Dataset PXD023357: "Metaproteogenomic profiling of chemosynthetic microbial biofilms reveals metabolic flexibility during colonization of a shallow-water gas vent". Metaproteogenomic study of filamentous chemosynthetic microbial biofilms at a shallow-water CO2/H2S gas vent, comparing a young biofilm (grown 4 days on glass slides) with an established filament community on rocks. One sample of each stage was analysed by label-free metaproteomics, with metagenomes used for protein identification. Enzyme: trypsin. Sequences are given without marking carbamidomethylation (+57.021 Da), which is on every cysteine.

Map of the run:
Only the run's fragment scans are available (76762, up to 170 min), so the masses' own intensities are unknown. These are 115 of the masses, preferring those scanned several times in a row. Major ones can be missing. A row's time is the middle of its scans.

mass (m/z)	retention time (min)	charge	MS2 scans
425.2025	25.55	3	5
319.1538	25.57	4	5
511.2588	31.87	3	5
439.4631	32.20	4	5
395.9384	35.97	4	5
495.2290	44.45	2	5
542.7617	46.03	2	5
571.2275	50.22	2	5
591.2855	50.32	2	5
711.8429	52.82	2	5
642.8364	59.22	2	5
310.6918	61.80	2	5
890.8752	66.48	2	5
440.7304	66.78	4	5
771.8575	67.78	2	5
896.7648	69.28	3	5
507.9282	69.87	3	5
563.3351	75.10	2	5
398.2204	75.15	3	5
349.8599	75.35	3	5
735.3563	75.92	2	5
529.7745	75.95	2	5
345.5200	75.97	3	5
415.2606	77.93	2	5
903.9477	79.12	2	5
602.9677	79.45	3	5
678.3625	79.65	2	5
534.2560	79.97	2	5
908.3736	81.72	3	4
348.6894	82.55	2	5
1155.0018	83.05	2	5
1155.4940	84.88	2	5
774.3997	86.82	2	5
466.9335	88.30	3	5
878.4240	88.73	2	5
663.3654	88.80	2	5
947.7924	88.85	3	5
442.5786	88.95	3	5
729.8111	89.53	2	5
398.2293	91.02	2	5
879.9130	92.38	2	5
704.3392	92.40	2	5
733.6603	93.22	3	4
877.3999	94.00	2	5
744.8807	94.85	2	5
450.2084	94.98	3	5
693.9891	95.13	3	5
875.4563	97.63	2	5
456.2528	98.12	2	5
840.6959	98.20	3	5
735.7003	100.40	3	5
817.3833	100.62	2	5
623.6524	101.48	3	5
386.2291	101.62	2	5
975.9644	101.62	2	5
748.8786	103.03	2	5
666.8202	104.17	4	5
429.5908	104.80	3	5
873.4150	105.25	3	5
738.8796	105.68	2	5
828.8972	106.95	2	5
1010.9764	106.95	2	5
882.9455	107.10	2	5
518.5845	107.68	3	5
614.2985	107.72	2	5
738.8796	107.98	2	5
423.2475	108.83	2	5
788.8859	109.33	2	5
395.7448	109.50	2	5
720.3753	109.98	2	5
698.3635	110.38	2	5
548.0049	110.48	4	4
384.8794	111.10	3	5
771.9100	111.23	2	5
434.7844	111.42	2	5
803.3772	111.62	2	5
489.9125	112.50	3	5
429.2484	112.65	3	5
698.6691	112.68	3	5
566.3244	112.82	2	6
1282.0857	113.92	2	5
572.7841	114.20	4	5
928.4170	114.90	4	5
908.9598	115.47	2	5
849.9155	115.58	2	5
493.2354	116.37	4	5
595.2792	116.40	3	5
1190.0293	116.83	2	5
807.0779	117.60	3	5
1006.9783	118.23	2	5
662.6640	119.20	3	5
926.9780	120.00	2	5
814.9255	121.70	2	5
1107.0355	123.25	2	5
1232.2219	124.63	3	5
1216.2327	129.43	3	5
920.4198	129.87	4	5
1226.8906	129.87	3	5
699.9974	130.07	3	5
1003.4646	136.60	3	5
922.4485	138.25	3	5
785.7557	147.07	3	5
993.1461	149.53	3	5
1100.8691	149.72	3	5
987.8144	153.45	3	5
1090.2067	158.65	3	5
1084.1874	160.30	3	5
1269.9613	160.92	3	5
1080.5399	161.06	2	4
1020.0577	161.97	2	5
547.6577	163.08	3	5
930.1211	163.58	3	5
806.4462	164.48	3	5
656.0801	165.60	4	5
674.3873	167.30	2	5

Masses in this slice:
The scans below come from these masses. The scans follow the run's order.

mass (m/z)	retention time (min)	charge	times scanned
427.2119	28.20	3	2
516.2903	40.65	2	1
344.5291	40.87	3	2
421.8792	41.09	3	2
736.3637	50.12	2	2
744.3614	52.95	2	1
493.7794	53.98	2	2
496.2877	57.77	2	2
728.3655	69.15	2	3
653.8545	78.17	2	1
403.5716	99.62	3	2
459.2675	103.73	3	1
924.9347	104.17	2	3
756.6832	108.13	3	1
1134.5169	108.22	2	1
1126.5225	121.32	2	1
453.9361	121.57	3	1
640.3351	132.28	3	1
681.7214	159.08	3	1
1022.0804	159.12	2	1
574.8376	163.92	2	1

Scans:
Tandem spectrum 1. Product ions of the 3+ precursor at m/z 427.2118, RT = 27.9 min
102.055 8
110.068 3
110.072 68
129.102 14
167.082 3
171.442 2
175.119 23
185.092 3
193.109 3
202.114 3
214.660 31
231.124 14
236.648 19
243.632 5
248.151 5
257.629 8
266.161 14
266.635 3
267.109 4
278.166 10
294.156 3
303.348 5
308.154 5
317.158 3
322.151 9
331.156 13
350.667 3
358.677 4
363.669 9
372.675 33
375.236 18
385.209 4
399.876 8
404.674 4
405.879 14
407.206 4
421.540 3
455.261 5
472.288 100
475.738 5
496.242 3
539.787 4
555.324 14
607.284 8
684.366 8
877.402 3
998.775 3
Marked peaks: 175.119 y1; 375.236 y3; 472.288 y4; 236.648 y4(2+); 877.402 y7; 266.161 b2; 202.114 b3(2+); 266.635 b4(2+); 331.156 b5(2+); 404.674 b6(2+); 455.261 y4-NH3; 555.324 y5-CH4SO; 684.366 y6-CH4SO; 248.151 b2-H2O; 385.209 b3-H2O; 193.109 b3-H2O(2+); 257.629 b4-H2O(2+); 322.151 b5-H2O(2+); 405.879 precursor-CH4SO(3+); 421.540 precursor-NH3(3+); 167.082 int PS-H2O; 185.092 int PS; 267.109 int HE; 102.055 imm E; 110.072 imm H
Peptide: HKHEEM[Oxidation]PSLR
How sure: 0.99
Could also be: n/a

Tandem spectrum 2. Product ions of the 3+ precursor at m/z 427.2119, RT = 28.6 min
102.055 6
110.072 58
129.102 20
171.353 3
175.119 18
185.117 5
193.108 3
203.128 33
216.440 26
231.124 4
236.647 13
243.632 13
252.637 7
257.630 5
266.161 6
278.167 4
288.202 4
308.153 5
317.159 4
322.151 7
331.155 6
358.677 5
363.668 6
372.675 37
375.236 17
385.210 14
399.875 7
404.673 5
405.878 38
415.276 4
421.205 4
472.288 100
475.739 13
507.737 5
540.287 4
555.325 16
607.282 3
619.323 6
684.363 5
Same precursor as scan 1. The peaks in common include that scan's b2, b5(2+), b6(2+), y1, y3, y4 and y4(2+).
Marked peaks: 175.119 y1; 288.202 y2; 375.236 y3; 472.288 y4; 236.647 y4(2+); 619.323 y5; 507.737 y8(2+); 266.161 b2; 331.155 b5(2+); 404.673 b6(2+); 555.325 y5-CH4SO; 684.363 y6-CH4SO; 475.739 y8-CH4SO(2+); 385.210 b3-H2O; 193.108 b3-H2O(2+); 257.630 b4-H2O(2+); 322.151 b5-H2O(2+); 405.878 precursor-CH4SO(3+); 421.205 precursor-H2O(3+); 102.055 imm E; 110.072 imm H
Peptide: HKHEEM[Oxidation]PSLR
How sure: 0.99
Could also be: n/a

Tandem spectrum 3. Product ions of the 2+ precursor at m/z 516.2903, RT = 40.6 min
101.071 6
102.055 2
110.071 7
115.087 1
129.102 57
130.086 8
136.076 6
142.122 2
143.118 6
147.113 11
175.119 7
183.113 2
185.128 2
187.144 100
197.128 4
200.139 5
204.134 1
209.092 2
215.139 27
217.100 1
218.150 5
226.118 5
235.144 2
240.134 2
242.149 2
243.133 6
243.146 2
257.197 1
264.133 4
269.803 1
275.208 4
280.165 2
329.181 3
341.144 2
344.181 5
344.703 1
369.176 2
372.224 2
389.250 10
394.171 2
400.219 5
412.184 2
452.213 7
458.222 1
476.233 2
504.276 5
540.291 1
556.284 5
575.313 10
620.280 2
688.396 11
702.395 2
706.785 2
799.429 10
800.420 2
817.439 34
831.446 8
Marked peaks: 147.113 y1; 275.208 y2; 389.250 y3; 504.276 y4; 575.313 y5; 688.396 y6; 344.703 y6(2+); 817.439 y7; 215.139 b2; 344.181 b3; 129.102 y1-H2O; 130.086 y1-NH3; 257.197 y2-H2O; 372.224 y3-NH3; 799.429 y7-H2O; 800.420 y7-NH3; 400.219 y7-H2O(2+); 197.128 b2-H2O; 187.144 a2; 185.128 int LA; 243.133 int IE; 243.146 int NK; 102.055 imm E
Peptide: TIELADNKK
How sure: 0.99
Could also be: n/a

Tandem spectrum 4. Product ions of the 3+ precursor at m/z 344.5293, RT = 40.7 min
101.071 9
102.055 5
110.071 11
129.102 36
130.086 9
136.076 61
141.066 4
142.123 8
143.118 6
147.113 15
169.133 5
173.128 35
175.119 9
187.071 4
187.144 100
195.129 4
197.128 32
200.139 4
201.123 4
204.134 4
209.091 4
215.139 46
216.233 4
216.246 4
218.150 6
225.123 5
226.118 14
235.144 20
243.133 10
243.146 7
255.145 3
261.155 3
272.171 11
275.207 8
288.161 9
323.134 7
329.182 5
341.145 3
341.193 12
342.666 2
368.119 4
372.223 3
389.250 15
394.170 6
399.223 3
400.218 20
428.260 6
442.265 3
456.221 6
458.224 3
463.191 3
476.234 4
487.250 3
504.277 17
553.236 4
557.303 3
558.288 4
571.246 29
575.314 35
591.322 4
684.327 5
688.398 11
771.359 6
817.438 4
Same neutral mass as scan 3, at another charge and at about the same time. Recurring here: scan 3's b2, y1, y2, y3, y4, y5, y6 and y7.
Marked peaks: 147.113 y1; 275.207 y2; 389.250 y3; 195.129 y3(2+); 504.277 y4; 575.314 y5; 288.161 y5(2+); 688.398 y6; 817.438 y7; 215.139 b2; 129.102 y1-H2O; 130.086 y1-NH3; 372.223 y3-NH3; 487.250 y4-NH3; 557.303 y5-H2O; 558.288 y5-NH3; 400.218 y7-H2O(2+); 197.128 b2-H2O; 187.144 a2; 187.071 int AD; 225.123 int IE-H2O; 243.133 int IE; 243.146 int NK; 102.055 imm E
Peptide: TIELADNKK
How sure: 0.99
Could also be: n/a

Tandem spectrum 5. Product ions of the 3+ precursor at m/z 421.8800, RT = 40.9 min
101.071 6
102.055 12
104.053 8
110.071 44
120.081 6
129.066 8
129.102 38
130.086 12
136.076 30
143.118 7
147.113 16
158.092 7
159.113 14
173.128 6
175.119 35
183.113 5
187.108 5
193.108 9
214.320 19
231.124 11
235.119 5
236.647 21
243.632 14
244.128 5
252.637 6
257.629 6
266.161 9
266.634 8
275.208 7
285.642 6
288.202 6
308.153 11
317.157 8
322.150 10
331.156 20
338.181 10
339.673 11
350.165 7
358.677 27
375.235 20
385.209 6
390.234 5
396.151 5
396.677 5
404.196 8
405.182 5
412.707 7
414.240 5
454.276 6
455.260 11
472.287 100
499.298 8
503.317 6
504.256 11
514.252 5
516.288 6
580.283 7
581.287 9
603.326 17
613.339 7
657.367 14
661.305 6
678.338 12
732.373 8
Against scan 1, this peptide measures about 16.00 Da lighter. The peaks in common include that scan's b2, b4(2+), b5(2+), y1, y3, y4 and y4(2+). Shifted by that mass, divided by the ion's charge: scan 1's b6(2+) to 396.677.
Marked peaks: 175.119 y1; 288.202 y2; 375.235 y3; 472.287 y4; 236.647 y4(2+); 603.326 y5; 732.373 y6; 266.161 b2; 266.634 b4(2+); 661.305 b5; 331.156 b5(2+); 396.677 b6(2+); 158.092 y1-NH3; 454.276 y4-H2O; 455.260 y4-NH3; 385.209 b3-H2O; 193.108 b3-H2O(2+); 514.252 b4-H2O; 257.629 b4-H2O(2+); 322.150 b5-H2O(2+); 396.151 int HEE; 102.055 imm E; 104.053 imm M; 110.071 imm H
Peptide: HKHEEMPSLR
How sure: 0.99
Could also be: n/a

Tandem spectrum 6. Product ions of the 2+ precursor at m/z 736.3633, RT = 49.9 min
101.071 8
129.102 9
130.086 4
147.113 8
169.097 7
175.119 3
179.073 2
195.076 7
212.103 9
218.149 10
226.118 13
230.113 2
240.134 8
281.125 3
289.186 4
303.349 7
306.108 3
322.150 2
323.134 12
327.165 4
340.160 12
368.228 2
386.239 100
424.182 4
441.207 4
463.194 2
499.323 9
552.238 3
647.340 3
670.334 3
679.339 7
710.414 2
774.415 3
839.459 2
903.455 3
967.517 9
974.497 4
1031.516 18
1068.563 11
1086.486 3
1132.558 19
Marked peaks: 147.113 y1; 218.149 y2; 289.186 y3; 386.239 y4; 499.323 y5; 774.415 y7; 903.455 y8; 974.497 y9; 1031.516 y10; 1132.558 y11; 679.339 y13(2+); 212.103 b2; 340.160 b3; 441.207 b4; 1086.486 b10; 129.102 y1-H2O; 130.086 y1-NH3; 368.228 y4-H2O; 710.414 y7-CH4SO; 839.459 y8-CH4SO; 967.517 y10-CH4SO; 1068.563 y11-CH4SO; 647.340 y13-CH4SO(2+); 670.334 y13-H2O(2+); 195.076 b2-NH3; 322.150 b3-H2O; 323.134 b3-NH3; 424.182 b4-NH3; 552.238 b6-NH3; 169.097 int PA; 226.118 int PQ; 230.113 int QT; 240.134 int PAA; 327.165 int PQT; 101.071 imm Q
Peptide: NPQTGAEM[Oxidation]QIPAAK
How sure: 0.99
Could also be: n/a

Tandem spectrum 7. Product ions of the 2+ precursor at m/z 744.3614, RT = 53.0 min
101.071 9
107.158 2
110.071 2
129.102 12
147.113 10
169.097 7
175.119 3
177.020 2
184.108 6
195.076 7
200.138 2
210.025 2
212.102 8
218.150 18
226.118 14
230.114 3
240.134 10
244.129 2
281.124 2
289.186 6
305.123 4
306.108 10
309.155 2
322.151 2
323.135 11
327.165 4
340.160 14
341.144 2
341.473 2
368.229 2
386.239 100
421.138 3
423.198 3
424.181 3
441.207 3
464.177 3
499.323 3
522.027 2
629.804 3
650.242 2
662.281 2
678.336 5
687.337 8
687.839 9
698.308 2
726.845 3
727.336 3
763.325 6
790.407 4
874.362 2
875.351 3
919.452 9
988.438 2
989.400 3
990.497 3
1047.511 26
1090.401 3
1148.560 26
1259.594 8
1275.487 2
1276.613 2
Against scan 6, the neutral mass is about 16.00 Da heavier. Recurring here: that scan's b2, b3, b4, y1, y2, y3, y4 and y5. Shifted by that mass: that scan's y7 to 790.407, y8 to 919.452, y9 to 990.497, y10 to 1047.511, y11 to 1148.560.
Marked peaks: 147.113 y1; 218.150 y2; 289.186 y3; 386.239 y4; 499.323 y5; 790.407 y7; 919.452 y8; 990.497 y9; 1047.511 y10; 1148.560 y11; 1276.613 y12; 687.337 y13(2+); 212.102 b2; 340.160 b3; 441.207 b4; 698.308 b7; 989.400 b9; 129.102 y1-H2O; 200.138 y2-H2O; 368.229 y4-H2O; 1259.594 y12-NH3; 629.804 y12-H2O(2+); 678.336 y13-H2O(2+); 195.076 b2-NH3; 322.151 b3-H2O; 323.135 b3-NH3; 423.198 b4-H2O; 424.181 b4-NH3; 184.108 a2; 169.097 int PA; 226.118 int PQ; 230.114 int QT; 240.134 int PAA; 309.155 int PQT-H2O; 327.165 int PQT; 421.138 int EM[Dioxidation]Q; 101.071 imm Q; 687.839 y13(2+) 13C
Peptide: NPQTGAEM[Dioxidation]QIPAAK
How sure: 0.90
Could also be: n/a

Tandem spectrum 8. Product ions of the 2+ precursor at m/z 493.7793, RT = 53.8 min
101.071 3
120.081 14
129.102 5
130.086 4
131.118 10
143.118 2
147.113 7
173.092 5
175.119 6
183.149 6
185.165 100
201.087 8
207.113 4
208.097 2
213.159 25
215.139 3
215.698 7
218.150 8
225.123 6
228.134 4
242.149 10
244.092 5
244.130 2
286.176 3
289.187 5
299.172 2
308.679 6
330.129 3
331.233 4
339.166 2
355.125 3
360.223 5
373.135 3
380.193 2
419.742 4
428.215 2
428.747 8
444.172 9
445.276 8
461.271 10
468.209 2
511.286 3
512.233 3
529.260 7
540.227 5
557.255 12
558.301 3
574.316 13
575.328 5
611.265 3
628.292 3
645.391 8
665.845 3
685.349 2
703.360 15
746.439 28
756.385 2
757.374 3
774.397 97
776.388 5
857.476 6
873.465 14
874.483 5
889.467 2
Marked peaks: 147.113 y1; 218.150 y2; 331.233 y3; 445.276 y4; 574.316 y5; 703.360 y6; 774.397 y7; 873.465 y8; 213.159 b2; 129.102 y1-H2O; 130.086 y1-NH3; 685.349 y6-H2O; 756.385 y7-H2O; 757.374 y7-NH3; 185.165 a2; 173.092 int AE-CO; 201.087 int AE; 228.134 int NL; 244.092 int EN; 299.172 int NLA; 330.129 int AEE; 355.125 int EEN-H2O; 373.135 int EEN; 428.215 int ENLA; 444.172 int AEEN
Peptide: LVAEENLAK
How sure: 0.99
Could also be: n/a
Apparently also in the isolation window: IQTAITAAAK/2 at m/z 494.30, with 242.149 b2; 289.187 y3; 360.223 y4; 461.271 y5; 645.391 y7; 746.439 y8

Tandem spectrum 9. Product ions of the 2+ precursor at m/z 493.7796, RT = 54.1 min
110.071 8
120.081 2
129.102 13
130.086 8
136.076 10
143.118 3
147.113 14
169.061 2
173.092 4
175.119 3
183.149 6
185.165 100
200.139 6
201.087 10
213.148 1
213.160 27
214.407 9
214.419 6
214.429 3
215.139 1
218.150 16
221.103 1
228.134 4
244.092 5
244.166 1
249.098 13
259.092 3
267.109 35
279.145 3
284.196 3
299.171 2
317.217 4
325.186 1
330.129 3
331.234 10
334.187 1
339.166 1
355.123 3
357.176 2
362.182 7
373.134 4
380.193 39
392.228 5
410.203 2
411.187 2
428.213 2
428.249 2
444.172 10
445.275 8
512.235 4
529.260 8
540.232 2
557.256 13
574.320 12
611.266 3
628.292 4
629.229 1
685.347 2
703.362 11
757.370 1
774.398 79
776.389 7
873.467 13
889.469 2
The same precursor as scan 8 and at about the same time. Shared peaks include scan 8's y1, y2, y3, y4, y5, y6, y7 and y8.
Marked peaks: 147.113 y1; 218.150 y2; 331.234 y3; 445.275 y4; 574.320 y5; 703.362 y6; 774.398 y7; 873.467 y8; 213.160 b2; 284.196 b3; 129.102 y1-H2O; 130.086 y1-NH3; 200.139 y2-H2O; 428.249 y4-NH3; 685.347 y6-H2O; 757.370 y7-NH3; 185.165 a2; 173.092 int AE-CO; 201.087 int AE; 228.134 int NL; 244.092 int EN; 259.092 int EE; 299.171 int NLA; 330.129 int AEE; 339.166 int ENL-H2O; 355.123 int EEN-H2O; 357.176 int ENL; 373.134 int EEN; 428.213 int ENLA; 444.172 int AEEN
Peptide: LVAEENLAK
How sure: 0.99
Could also be: n/a

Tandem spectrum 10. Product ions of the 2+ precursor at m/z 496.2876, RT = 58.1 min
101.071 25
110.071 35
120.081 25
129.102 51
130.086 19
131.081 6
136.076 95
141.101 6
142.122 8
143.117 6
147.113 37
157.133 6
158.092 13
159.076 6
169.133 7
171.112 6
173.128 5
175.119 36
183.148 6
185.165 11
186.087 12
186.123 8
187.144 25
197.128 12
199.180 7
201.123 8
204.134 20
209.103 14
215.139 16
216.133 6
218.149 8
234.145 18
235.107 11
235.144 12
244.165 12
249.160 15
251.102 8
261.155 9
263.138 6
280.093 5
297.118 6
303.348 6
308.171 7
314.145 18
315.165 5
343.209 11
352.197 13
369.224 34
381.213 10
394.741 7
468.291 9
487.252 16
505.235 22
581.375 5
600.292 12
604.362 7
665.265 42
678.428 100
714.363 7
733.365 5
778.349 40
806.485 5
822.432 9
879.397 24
Marked peaks: 175.119 y1; 369.224 y3; 468.291 y4; 581.375 y5; 678.428 y6; 806.485 y7; 186.087 b2; 314.145 b3; 352.197 y3-NH3; 297.118 b3-NH3; 158.092 a2; 101.071 imm Q
Peptide: NAQPLVPPR
How sure: 0.95
Could also be: n/a

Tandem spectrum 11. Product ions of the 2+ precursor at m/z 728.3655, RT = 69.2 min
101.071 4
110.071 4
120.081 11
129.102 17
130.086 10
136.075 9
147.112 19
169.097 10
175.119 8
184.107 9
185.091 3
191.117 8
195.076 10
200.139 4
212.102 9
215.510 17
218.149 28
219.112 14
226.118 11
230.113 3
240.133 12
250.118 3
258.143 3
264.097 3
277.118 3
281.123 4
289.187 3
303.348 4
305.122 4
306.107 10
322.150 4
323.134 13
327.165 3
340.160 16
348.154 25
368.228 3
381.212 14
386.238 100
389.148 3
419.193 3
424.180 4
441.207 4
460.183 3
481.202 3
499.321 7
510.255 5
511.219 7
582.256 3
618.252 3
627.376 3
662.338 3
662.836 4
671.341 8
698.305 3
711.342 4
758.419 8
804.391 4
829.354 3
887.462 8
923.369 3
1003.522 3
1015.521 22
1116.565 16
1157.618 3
Relative to scan 6, this peptide measures about 16.00 Da lighter. Shared peaks include that scan's b2, b3, b4, y1, y2, y3, y4 and y5. Shifted by that mass, divided by the ion's charge: that scan's y7 to 758.419, y8 to 887.462, y10 to 1015.521, y11 to 1116.565, y13(2+) to 671.341.
Marked peaks: 147.112 y1; 218.149 y2; 289.187 y3; 386.238 y4; 499.321 y5; 627.376 y6; 758.419 y7; 887.462 y8; 1015.521 y10; 1116.565 y11; 671.341 y13(2+); 212.102 b2; 340.160 b3; 441.207 b4; 698.305 b7; 829.354 b8; 129.102 y1-H2O; 130.086 y1-NH3; 200.139 y2-H2O; 368.228 y4-H2O; 662.338 y13-H2O(2+); 195.076 b2-NH3; 322.150 b3-H2O; 323.134 b3-NH3; 424.180 b4-NH3; 481.202 b5-NH3; 184.107 a2; 169.097 int PA; 226.118 int PQ; 230.113 int QT; 240.133 int PAA; 327.165 int PQT; 389.148 int EMQ; 460.183 int AEMQ; 101.071 imm Q; 662.836 y13-H2O(2+) 13C
Peptide: NPQTGAEMQIPAAK
How sure: 0.99
Could also be: n/a

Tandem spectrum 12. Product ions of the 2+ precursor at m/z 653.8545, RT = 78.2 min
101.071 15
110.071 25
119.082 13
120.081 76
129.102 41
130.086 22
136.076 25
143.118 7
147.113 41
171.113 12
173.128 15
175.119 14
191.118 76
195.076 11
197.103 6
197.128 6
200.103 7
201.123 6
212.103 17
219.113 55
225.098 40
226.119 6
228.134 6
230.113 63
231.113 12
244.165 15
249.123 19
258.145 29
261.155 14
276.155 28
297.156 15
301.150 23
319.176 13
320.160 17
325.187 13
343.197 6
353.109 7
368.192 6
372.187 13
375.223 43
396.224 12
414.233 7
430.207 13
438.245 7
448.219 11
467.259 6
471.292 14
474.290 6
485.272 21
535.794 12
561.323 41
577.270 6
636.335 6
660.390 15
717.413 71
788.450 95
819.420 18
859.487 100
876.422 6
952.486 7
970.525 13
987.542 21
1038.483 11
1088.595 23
Marked peaks: 147.113 y1; 276.155 y2; 375.223 y3; 474.290 y4; 561.323 y5; 660.390 y6; 717.413 y7; 788.450 y8; 859.487 y9; 987.542 y10; 1088.595 y11; 219.113 b2; 320.160 b3; 448.219 b4; 129.102 y1-H2O; 130.086 y1-NH3; 258.145 y2-H2O; 970.525 y10-NH3; 485.272 y10-H2O(2+); 535.794 y11-H2O(2+); 430.207 b4-H2O; 191.118 a2; 200.103 int QA; 212.103 int TQ-H2O; 228.134 int AGV; 230.113 int TQ; 231.113 int FT-H2O; 249.123 int FT; 301.150 int TQA; 343.197 int GVSV; 372.187 int TQAA; 101.071 imm Q; 120.081 imm F
Peptide: AFTQAAGVSVVEK
How sure: 0.99
Could also be: n/a

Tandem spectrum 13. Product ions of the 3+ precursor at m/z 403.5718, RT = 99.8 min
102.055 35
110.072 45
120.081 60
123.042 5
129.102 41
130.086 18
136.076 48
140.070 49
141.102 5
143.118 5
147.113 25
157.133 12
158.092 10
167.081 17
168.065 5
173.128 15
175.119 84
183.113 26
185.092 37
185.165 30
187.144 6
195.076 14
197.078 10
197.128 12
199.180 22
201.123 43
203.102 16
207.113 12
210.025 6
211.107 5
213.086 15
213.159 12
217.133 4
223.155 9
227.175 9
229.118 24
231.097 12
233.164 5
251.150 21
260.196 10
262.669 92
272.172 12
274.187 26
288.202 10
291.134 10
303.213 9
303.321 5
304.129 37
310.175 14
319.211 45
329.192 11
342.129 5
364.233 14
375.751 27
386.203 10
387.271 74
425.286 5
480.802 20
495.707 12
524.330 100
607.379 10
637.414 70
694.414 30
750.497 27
Marked peaks: 175.119 y1; 274.187 y2; 387.271 y3; 524.330 y4; 262.669 y4(2+); 637.414 y5; 319.211 y5(2+); 750.497 y6; 375.751 y6(2+); 425.286 y7(2+); 231.097 b2; 158.092 y1-NH3; 480.802 y8-H2O(2+); 213.086 b2-H2O; 342.129 b3-H2O; 102.055 a1; 203.102 a2; 185.165 int VI-CO; 199.180 int IL-CO; 201.123 int EV-CO; 211.107 int EV-H2O; 213.159 int VI; 223.155 int LH-CO; 227.175 int IL; 229.118 int EV; 251.150 int LH; 364.233 int ILH; 110.072 imm H
Peptide: ETEVILHIVR
How sure: 0.99
Could also be: n/a

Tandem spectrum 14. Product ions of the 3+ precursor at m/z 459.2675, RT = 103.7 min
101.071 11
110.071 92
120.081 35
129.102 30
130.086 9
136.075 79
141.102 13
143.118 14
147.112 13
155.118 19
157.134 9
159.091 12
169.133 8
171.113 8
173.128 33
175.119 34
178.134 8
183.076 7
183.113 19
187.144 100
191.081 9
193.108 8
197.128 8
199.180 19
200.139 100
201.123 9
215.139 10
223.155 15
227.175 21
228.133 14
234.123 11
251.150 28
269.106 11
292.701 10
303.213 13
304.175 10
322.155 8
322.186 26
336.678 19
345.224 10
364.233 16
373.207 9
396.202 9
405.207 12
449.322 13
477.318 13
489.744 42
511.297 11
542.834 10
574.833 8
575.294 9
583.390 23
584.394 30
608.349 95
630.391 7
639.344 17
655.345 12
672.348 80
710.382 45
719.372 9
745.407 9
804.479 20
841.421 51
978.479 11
Marked peaks: 175.119 y1; 322.155 y2; 575.294 y5; 672.348 y6; 336.678 y6(2+); 405.207 y7(2+); 574.833 y10(2+); 228.133 b2; 511.297 y5-CH4SO; 608.349 y6-CH4SO; 745.407 y7-CH4SO; 373.207 y7-CH4SO(2+); 542.834 y10-CH4SO(2+); 200.139 a2; 364.233 int LLH; 477.318 int LLLH; 110.071 imm H
Peptide: NILLLHPGPVM[Oxidation]R
How sure: 0.98
Could also be: n/a

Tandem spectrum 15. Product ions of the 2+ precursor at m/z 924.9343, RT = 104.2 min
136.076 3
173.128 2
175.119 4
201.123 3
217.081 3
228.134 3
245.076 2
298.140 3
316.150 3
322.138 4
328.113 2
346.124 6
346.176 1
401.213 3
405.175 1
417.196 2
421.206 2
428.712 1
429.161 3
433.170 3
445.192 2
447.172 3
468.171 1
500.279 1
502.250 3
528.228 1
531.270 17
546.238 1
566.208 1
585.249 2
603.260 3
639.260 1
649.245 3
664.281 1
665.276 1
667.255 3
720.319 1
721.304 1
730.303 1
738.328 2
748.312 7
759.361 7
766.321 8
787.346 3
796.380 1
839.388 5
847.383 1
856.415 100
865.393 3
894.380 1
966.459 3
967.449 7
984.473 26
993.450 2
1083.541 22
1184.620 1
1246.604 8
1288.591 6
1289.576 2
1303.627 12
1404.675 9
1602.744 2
Marked peaks: 175.119 y1; 531.270 y4; 759.361 y6; 856.415 y7; 984.473 y8; 1083.541 y9; 1246.604 y10; 1303.627 y11; 1404.675 y12; 201.123 b2; 316.150 b3; 445.192 b4; 546.238 b5; 603.260 b6; 766.321 b7; 865.393 b8; 993.450 b9; 839.388 y7-NH3; 967.449 y8-NH3; 298.140 b3-H2O; 528.228 b5-H2O; 585.249 b6-H2O; 748.312 b7-H2O; 847.383 b8-H2O; 173.128 a2; 417.196 a4; 738.328 a7; 217.081 int TD; 228.134 int VQ; 245.076 int DE; 322.138 int TGY; 328.113 int TDE-H2O; 346.124 int TDE; 421.206 int TGYV; 447.172 int TDET; 136.076 imm Y
Peptide: VTDETGYVQPPMPQMR
How sure: 0.99
Could also be: n/a

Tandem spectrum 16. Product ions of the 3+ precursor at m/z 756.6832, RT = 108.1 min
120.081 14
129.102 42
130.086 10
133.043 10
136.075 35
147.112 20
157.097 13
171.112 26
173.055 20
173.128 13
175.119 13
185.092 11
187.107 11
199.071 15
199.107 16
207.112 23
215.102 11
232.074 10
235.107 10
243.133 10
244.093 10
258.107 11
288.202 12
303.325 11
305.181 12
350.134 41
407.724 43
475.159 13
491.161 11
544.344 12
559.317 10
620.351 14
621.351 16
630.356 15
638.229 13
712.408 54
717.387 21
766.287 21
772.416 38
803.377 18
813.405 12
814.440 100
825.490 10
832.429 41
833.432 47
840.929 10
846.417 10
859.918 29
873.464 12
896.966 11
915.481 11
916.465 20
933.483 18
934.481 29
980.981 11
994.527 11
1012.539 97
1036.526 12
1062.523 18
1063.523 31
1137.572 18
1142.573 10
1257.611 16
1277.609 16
Marked peaks: 175.119 y1; 288.202 y2; 559.317 y5; 630.356 y6; 717.387 y7; 814.440 y8; 407.724 y8(2+); 915.481 y9; 1012.539 y10; 994.527 y10-H2O; 185.092 a2; 120.081 imm F
Peptide: DPM[Oxidation]M[Oxidation]FQTNSATPTPSAAAEIR
How sure: 0.90
Could also be: n/a

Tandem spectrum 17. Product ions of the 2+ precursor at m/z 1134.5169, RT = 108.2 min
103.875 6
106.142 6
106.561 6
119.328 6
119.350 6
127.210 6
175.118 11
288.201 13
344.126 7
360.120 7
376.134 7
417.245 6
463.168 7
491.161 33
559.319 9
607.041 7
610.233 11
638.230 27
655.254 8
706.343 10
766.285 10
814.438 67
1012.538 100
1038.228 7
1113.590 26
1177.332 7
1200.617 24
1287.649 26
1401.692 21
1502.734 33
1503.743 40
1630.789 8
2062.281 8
The same neutral mass as scan 16, in a different charge state and at about the same time. A modification may sit on another residue here, which would move the fragments between the two sites. The peaks in common include that scan's y1, y2, y5 and y8.
Marked peaks: 175.118 y1; 288.201 y2; 417.245 y3; 559.319 y5; 814.438 y8; 1200.617 y12; 1287.649 y13; 1401.692 y14; 1502.734 y15; 1630.789 y16; 360.120 b3; 491.161 b4; 638.230 b5; 766.285 b6; 463.168 a4; 610.233 a5; 376.134 int PM[Oxidation]M; 1503.743 y15 13C
Peptide: DPM[Oxidation]MFQTNSATP[Oxidation]TPSAAAEIR
How sure: 0.50
Could also be: DPMM[Oxidation]FQTNSATP[Oxidation]TPSAAAEIR (confidence 0.45)

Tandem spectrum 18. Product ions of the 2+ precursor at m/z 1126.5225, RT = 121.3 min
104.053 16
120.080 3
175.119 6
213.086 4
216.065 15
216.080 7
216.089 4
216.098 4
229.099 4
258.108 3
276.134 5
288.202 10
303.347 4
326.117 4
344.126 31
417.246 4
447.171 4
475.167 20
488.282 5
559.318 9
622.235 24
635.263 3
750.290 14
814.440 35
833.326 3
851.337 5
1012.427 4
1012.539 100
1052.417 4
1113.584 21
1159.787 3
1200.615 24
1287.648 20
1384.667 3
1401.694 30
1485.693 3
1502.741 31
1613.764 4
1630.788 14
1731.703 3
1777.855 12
Against scan 16, this peptide measures about 16.00 Da lighter. The peaks in common include scan 16's y1, y2, y5 and y8.
Marked peaks: 175.119 y1; 288.202 y2; 417.246 y3; 488.282 y4; 559.318 y5; 814.440 y8; 1200.615 y12; 1287.648 y13; 1401.694 y14; 1502.741 y15; 1630.788 y16; 1777.855 y17; 213.086 b2; 344.126 b3; 475.167 b4; 622.235 b5; 750.290 b6; 851.337 b7; 1052.417 b9; 1384.667 y14-NH3; 1613.764 y16-NH3; 326.117 b3-H2O; 833.326 b7-H2O; 447.171 a4; 216.098 int TN; 229.099 int PM; 276.134 int FQ; 635.263 int PMMFQ; 104.053 imm M; 120.080 imm F
Peptide: DPMMFQTNSATP[Oxidation]TPSAAAEIR
How sure: 0.98
Could also be: n/a

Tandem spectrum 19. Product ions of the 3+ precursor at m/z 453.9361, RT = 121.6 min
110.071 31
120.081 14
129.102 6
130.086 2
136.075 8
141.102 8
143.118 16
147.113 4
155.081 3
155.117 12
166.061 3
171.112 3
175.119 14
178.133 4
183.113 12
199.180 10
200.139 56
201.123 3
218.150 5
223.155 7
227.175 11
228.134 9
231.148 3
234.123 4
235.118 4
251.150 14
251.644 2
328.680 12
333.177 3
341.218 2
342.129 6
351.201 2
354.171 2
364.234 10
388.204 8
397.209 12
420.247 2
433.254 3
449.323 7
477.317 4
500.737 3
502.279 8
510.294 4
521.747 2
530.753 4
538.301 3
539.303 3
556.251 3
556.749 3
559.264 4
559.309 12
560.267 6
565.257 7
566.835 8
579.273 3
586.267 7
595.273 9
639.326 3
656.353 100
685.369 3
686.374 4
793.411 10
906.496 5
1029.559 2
Against scan 14, the neutral mass is about 15.99 Da lighter. Recurring here: scan 14's b2 and y1. Moved by the same mass, divided by the ion's charge: that scan's y6 to 656.353, y6(2+) to 328.680, y7(2+) to 397.209, y10(2+) to 566.835.
Marked peaks: 175.119 y1; 502.279 y4; 251.644 y4(2+); 656.353 y6; 328.680 y6(2+); 793.411 y7; 397.209 y7(2+); 906.496 y8; 510.294 y9(2+); 566.835 y10(2+); 228.134 b2; 341.218 b3; 388.204 y3-NH3; 639.326 y6-NH3; 200.139 a2; 155.081 int PG; 199.180 int IL-CO; 223.155 int LH-CO; 227.175 int IL; 235.118 int HP; 251.150 int LH; 351.201 int PGPV; 364.234 int LLH; 477.317 int LLLH; 110.071 imm H
Peptide: NILLLHPGPVMR
How sure: 0.98
Could also be: n/a

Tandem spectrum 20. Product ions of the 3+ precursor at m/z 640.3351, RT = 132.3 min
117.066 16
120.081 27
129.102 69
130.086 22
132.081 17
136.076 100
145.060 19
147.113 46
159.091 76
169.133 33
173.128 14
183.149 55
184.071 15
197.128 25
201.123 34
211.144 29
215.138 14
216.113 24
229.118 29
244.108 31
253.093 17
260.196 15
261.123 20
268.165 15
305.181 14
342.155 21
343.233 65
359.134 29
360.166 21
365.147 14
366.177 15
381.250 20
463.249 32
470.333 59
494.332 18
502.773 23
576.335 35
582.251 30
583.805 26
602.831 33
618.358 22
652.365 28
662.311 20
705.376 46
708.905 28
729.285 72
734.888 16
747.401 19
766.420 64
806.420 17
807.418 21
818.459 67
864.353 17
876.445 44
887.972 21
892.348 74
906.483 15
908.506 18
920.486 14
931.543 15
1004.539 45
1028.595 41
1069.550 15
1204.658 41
Marked peaks: 147.113 y1; 343.233 y3; 618.358 y6; 747.401 y7; 876.445 y8; 1004.539 y9; 502.773 y9(2+); 1204.658 y11; 602.831 y11(2+); 652.365 y12(2+); 708.905 y13(2+); 766.420 y14(2+); 887.972 y16(2+); 145.060 b2; 129.102 y1-H2O; 130.086 y1-NH3; 184.071 b3-H2O; 117.066 a2; 268.165 int APV; 359.134 int GWD; 120.081 imm F; 159.091 imm W
Peptide: GSGWDLVSIKEEGFAPVK
How sure: 0.99
Could also be: n/a
Apparently also in the isolation window: DHLTDM[Oxidation]YPILELGTSAK/3 at m/z 640.65, with 253.093 b2; 305.181 y3; 366.177 b3; 463.249 y5; 576.335 y6; 582.251 b5; 705.376 y7; 729.285 b6; 818.459 y8; 892.348 b7; 931.543 y9; 1028.595 y10

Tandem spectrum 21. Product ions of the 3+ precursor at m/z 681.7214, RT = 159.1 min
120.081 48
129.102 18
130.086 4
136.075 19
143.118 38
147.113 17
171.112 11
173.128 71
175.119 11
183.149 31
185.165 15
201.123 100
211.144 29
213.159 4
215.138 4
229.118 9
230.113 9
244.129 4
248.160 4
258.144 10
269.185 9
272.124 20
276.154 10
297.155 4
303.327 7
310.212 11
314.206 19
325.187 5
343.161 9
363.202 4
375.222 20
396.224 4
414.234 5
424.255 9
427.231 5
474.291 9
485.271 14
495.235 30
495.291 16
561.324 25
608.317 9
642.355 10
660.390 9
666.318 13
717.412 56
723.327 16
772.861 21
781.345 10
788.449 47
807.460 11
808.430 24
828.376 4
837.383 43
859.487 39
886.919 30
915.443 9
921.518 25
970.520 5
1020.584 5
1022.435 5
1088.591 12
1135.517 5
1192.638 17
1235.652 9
Compared with scan 12, this peptide measures about 736.45 Da heavier. Recurring here: scan 12's y3, y4, y5, y6, y7, y8, y9 and y11.
Marked peaks: 147.113 y1; 276.154 y2; 375.222 y3; 474.291 y4; 561.324 y5; 660.390 y6; 717.412 y7; 788.449 y8; 859.487 y9; 1088.591 y11; 1235.652 y12; 201.123 b2; 314.206 b3; 129.102 y1-H2O; 130.086 y1-NH3; 258.144 y2-H2O; 970.520 y10-NH3; 485.271 y10-H2O(2+); 808.430 y16-NH3(2+); 173.128 a2; 183.149 int LP-CO; 185.165 int IV-CO; 211.144 int LP; 213.159 int IV; 229.118 int VE; 230.113 int TQ; 244.129 int GVS; 310.212 int PIV; 424.255 int PIVN; 495.291 int PIVNA; 642.355 int PIVNAF; 120.081 imm F
Peptide: SLLPIVNAFTQAAGVSVVEK
How sure: 0.99
Could also be: n/a

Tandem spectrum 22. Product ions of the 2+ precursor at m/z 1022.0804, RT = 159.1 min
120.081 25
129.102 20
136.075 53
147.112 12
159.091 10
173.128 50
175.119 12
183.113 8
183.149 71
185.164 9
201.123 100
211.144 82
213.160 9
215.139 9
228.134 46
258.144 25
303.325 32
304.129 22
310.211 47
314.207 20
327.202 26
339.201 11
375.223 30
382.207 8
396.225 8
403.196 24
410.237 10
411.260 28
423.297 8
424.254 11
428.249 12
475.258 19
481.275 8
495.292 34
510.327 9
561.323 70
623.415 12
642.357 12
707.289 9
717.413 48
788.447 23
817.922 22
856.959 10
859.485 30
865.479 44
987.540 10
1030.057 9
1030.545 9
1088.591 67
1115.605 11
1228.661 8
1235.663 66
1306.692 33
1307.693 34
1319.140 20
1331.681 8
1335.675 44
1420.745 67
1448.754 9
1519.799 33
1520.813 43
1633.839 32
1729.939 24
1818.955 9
Same neutral mass as scan 21, at another charge and at about the same time. The peaks in common include scan 21's y1, y3, y5, y7, y8, y9, y11 and y12.
Marked peaks: 147.112 y1; 375.223 y3; 561.323 y5; 717.413 y7; 788.447 y8; 859.485 y9; 987.540 y10; 1088.591 y11; 1235.663 y12; 1306.692 y13; 1420.745 y14; 1519.799 y15; 1729.939 y17; 865.479 y17(2+); 201.123 b2; 314.207 b3; 411.260 b4; 623.415 b6; 129.102 y1-H2O; 258.144 y2-H2O; 856.959 y17-NH3(2+); 183.113 b2-H2O; 173.128 a2; 183.149 int LP-CO; 185.164 int IV-CO; 211.144 int LP; 213.160 int IV; 228.134 int AGV; 310.211 int PIV; 327.202 int IVN; 423.297 int LPIV; 424.254 int PIVN; 495.292 int PIVNA; 642.357 int PIVNAF; 120.081 imm F; 1307.693 y13 13C; 1520.813 y15 13C
Peptide: SLLPIVNAFTQAAGVSVVEK
How sure: 0.99
Could also be: n/a

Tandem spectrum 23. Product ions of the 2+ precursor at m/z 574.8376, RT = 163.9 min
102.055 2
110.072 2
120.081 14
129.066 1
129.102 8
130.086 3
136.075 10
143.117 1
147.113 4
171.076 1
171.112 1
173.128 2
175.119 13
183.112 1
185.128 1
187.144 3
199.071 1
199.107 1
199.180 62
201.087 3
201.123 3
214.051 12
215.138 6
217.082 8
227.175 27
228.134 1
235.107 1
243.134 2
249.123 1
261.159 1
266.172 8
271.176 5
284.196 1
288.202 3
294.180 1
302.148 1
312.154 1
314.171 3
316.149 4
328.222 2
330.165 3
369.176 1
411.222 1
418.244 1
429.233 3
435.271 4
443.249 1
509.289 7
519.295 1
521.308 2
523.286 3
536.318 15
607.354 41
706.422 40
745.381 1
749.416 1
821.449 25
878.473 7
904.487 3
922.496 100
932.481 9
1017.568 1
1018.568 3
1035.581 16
Marked peaks: 175.119 y1; 288.202 y2; 435.271 y3; 536.318 y4; 607.354 y5; 706.422 y6; 821.449 y7; 922.496 y8; 1035.581 y9; 227.175 b2; 328.222 b3; 443.249 b4; 271.176 y2-NH3; 418.244 y3-NH3; 519.295 y4-NH3; 904.487 y8-H2O; 1017.568 y9-H2O; 509.289 y9-H2O(2+); 199.180 a2; 143.117 int VA-CO; 171.112 int VA; 187.144 int LT-CO; 199.071 int TD-H2O; 215.138 int LT; 217.082 int TD; 249.123 int TF; 261.159 int FL; 312.154 int LTD-H2O; 316.149 int TDV; 330.165 int LTD; 429.233 int LTDV; 120.081 imm F
Peptide: ILTDVATFLR
How sure: 0.99
Could also be: n/a

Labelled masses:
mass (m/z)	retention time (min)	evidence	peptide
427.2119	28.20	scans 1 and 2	HKHEEM[Oxidation]PSLR
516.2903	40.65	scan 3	TIELADNKK
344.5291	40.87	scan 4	TIELADNKK
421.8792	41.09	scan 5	HKHEEMPSLR
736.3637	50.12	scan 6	NPQTGAEM[Oxidation]QIPAAK
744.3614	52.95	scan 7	NPQTGAEM[Dioxidation]QIPAAK
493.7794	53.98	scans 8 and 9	LVAEENLAK
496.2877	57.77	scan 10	NAQPLVPPR
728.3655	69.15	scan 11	NPQTGAEMQIPAAK
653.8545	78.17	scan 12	AFTQAAGVSVVEK
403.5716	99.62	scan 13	ETEVILHIVR
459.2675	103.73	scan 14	NILLLHPGPVM[Oxidation]R
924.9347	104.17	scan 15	VTDETGYVQPPMPQMR
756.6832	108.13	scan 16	DPM[Oxidation]M[Oxidation]FQTNSATPTPSAAAEIR
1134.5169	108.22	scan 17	DPM[Oxidation]MFQTNSATP[Oxidation]TPSAAAEIR (site uncertain)
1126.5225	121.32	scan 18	DPMMFQTNSATP[Oxidation]TPSAAAEIR
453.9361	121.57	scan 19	NILLLHPGPVMR
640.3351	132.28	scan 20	GSGWDLVSIKEEGFAPVK
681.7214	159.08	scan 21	SLLPIVNAFTQAAGVSVVEK
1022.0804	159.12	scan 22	SLLPIVNAFTQAAGVSVVEK
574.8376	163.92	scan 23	ILTDVATFLR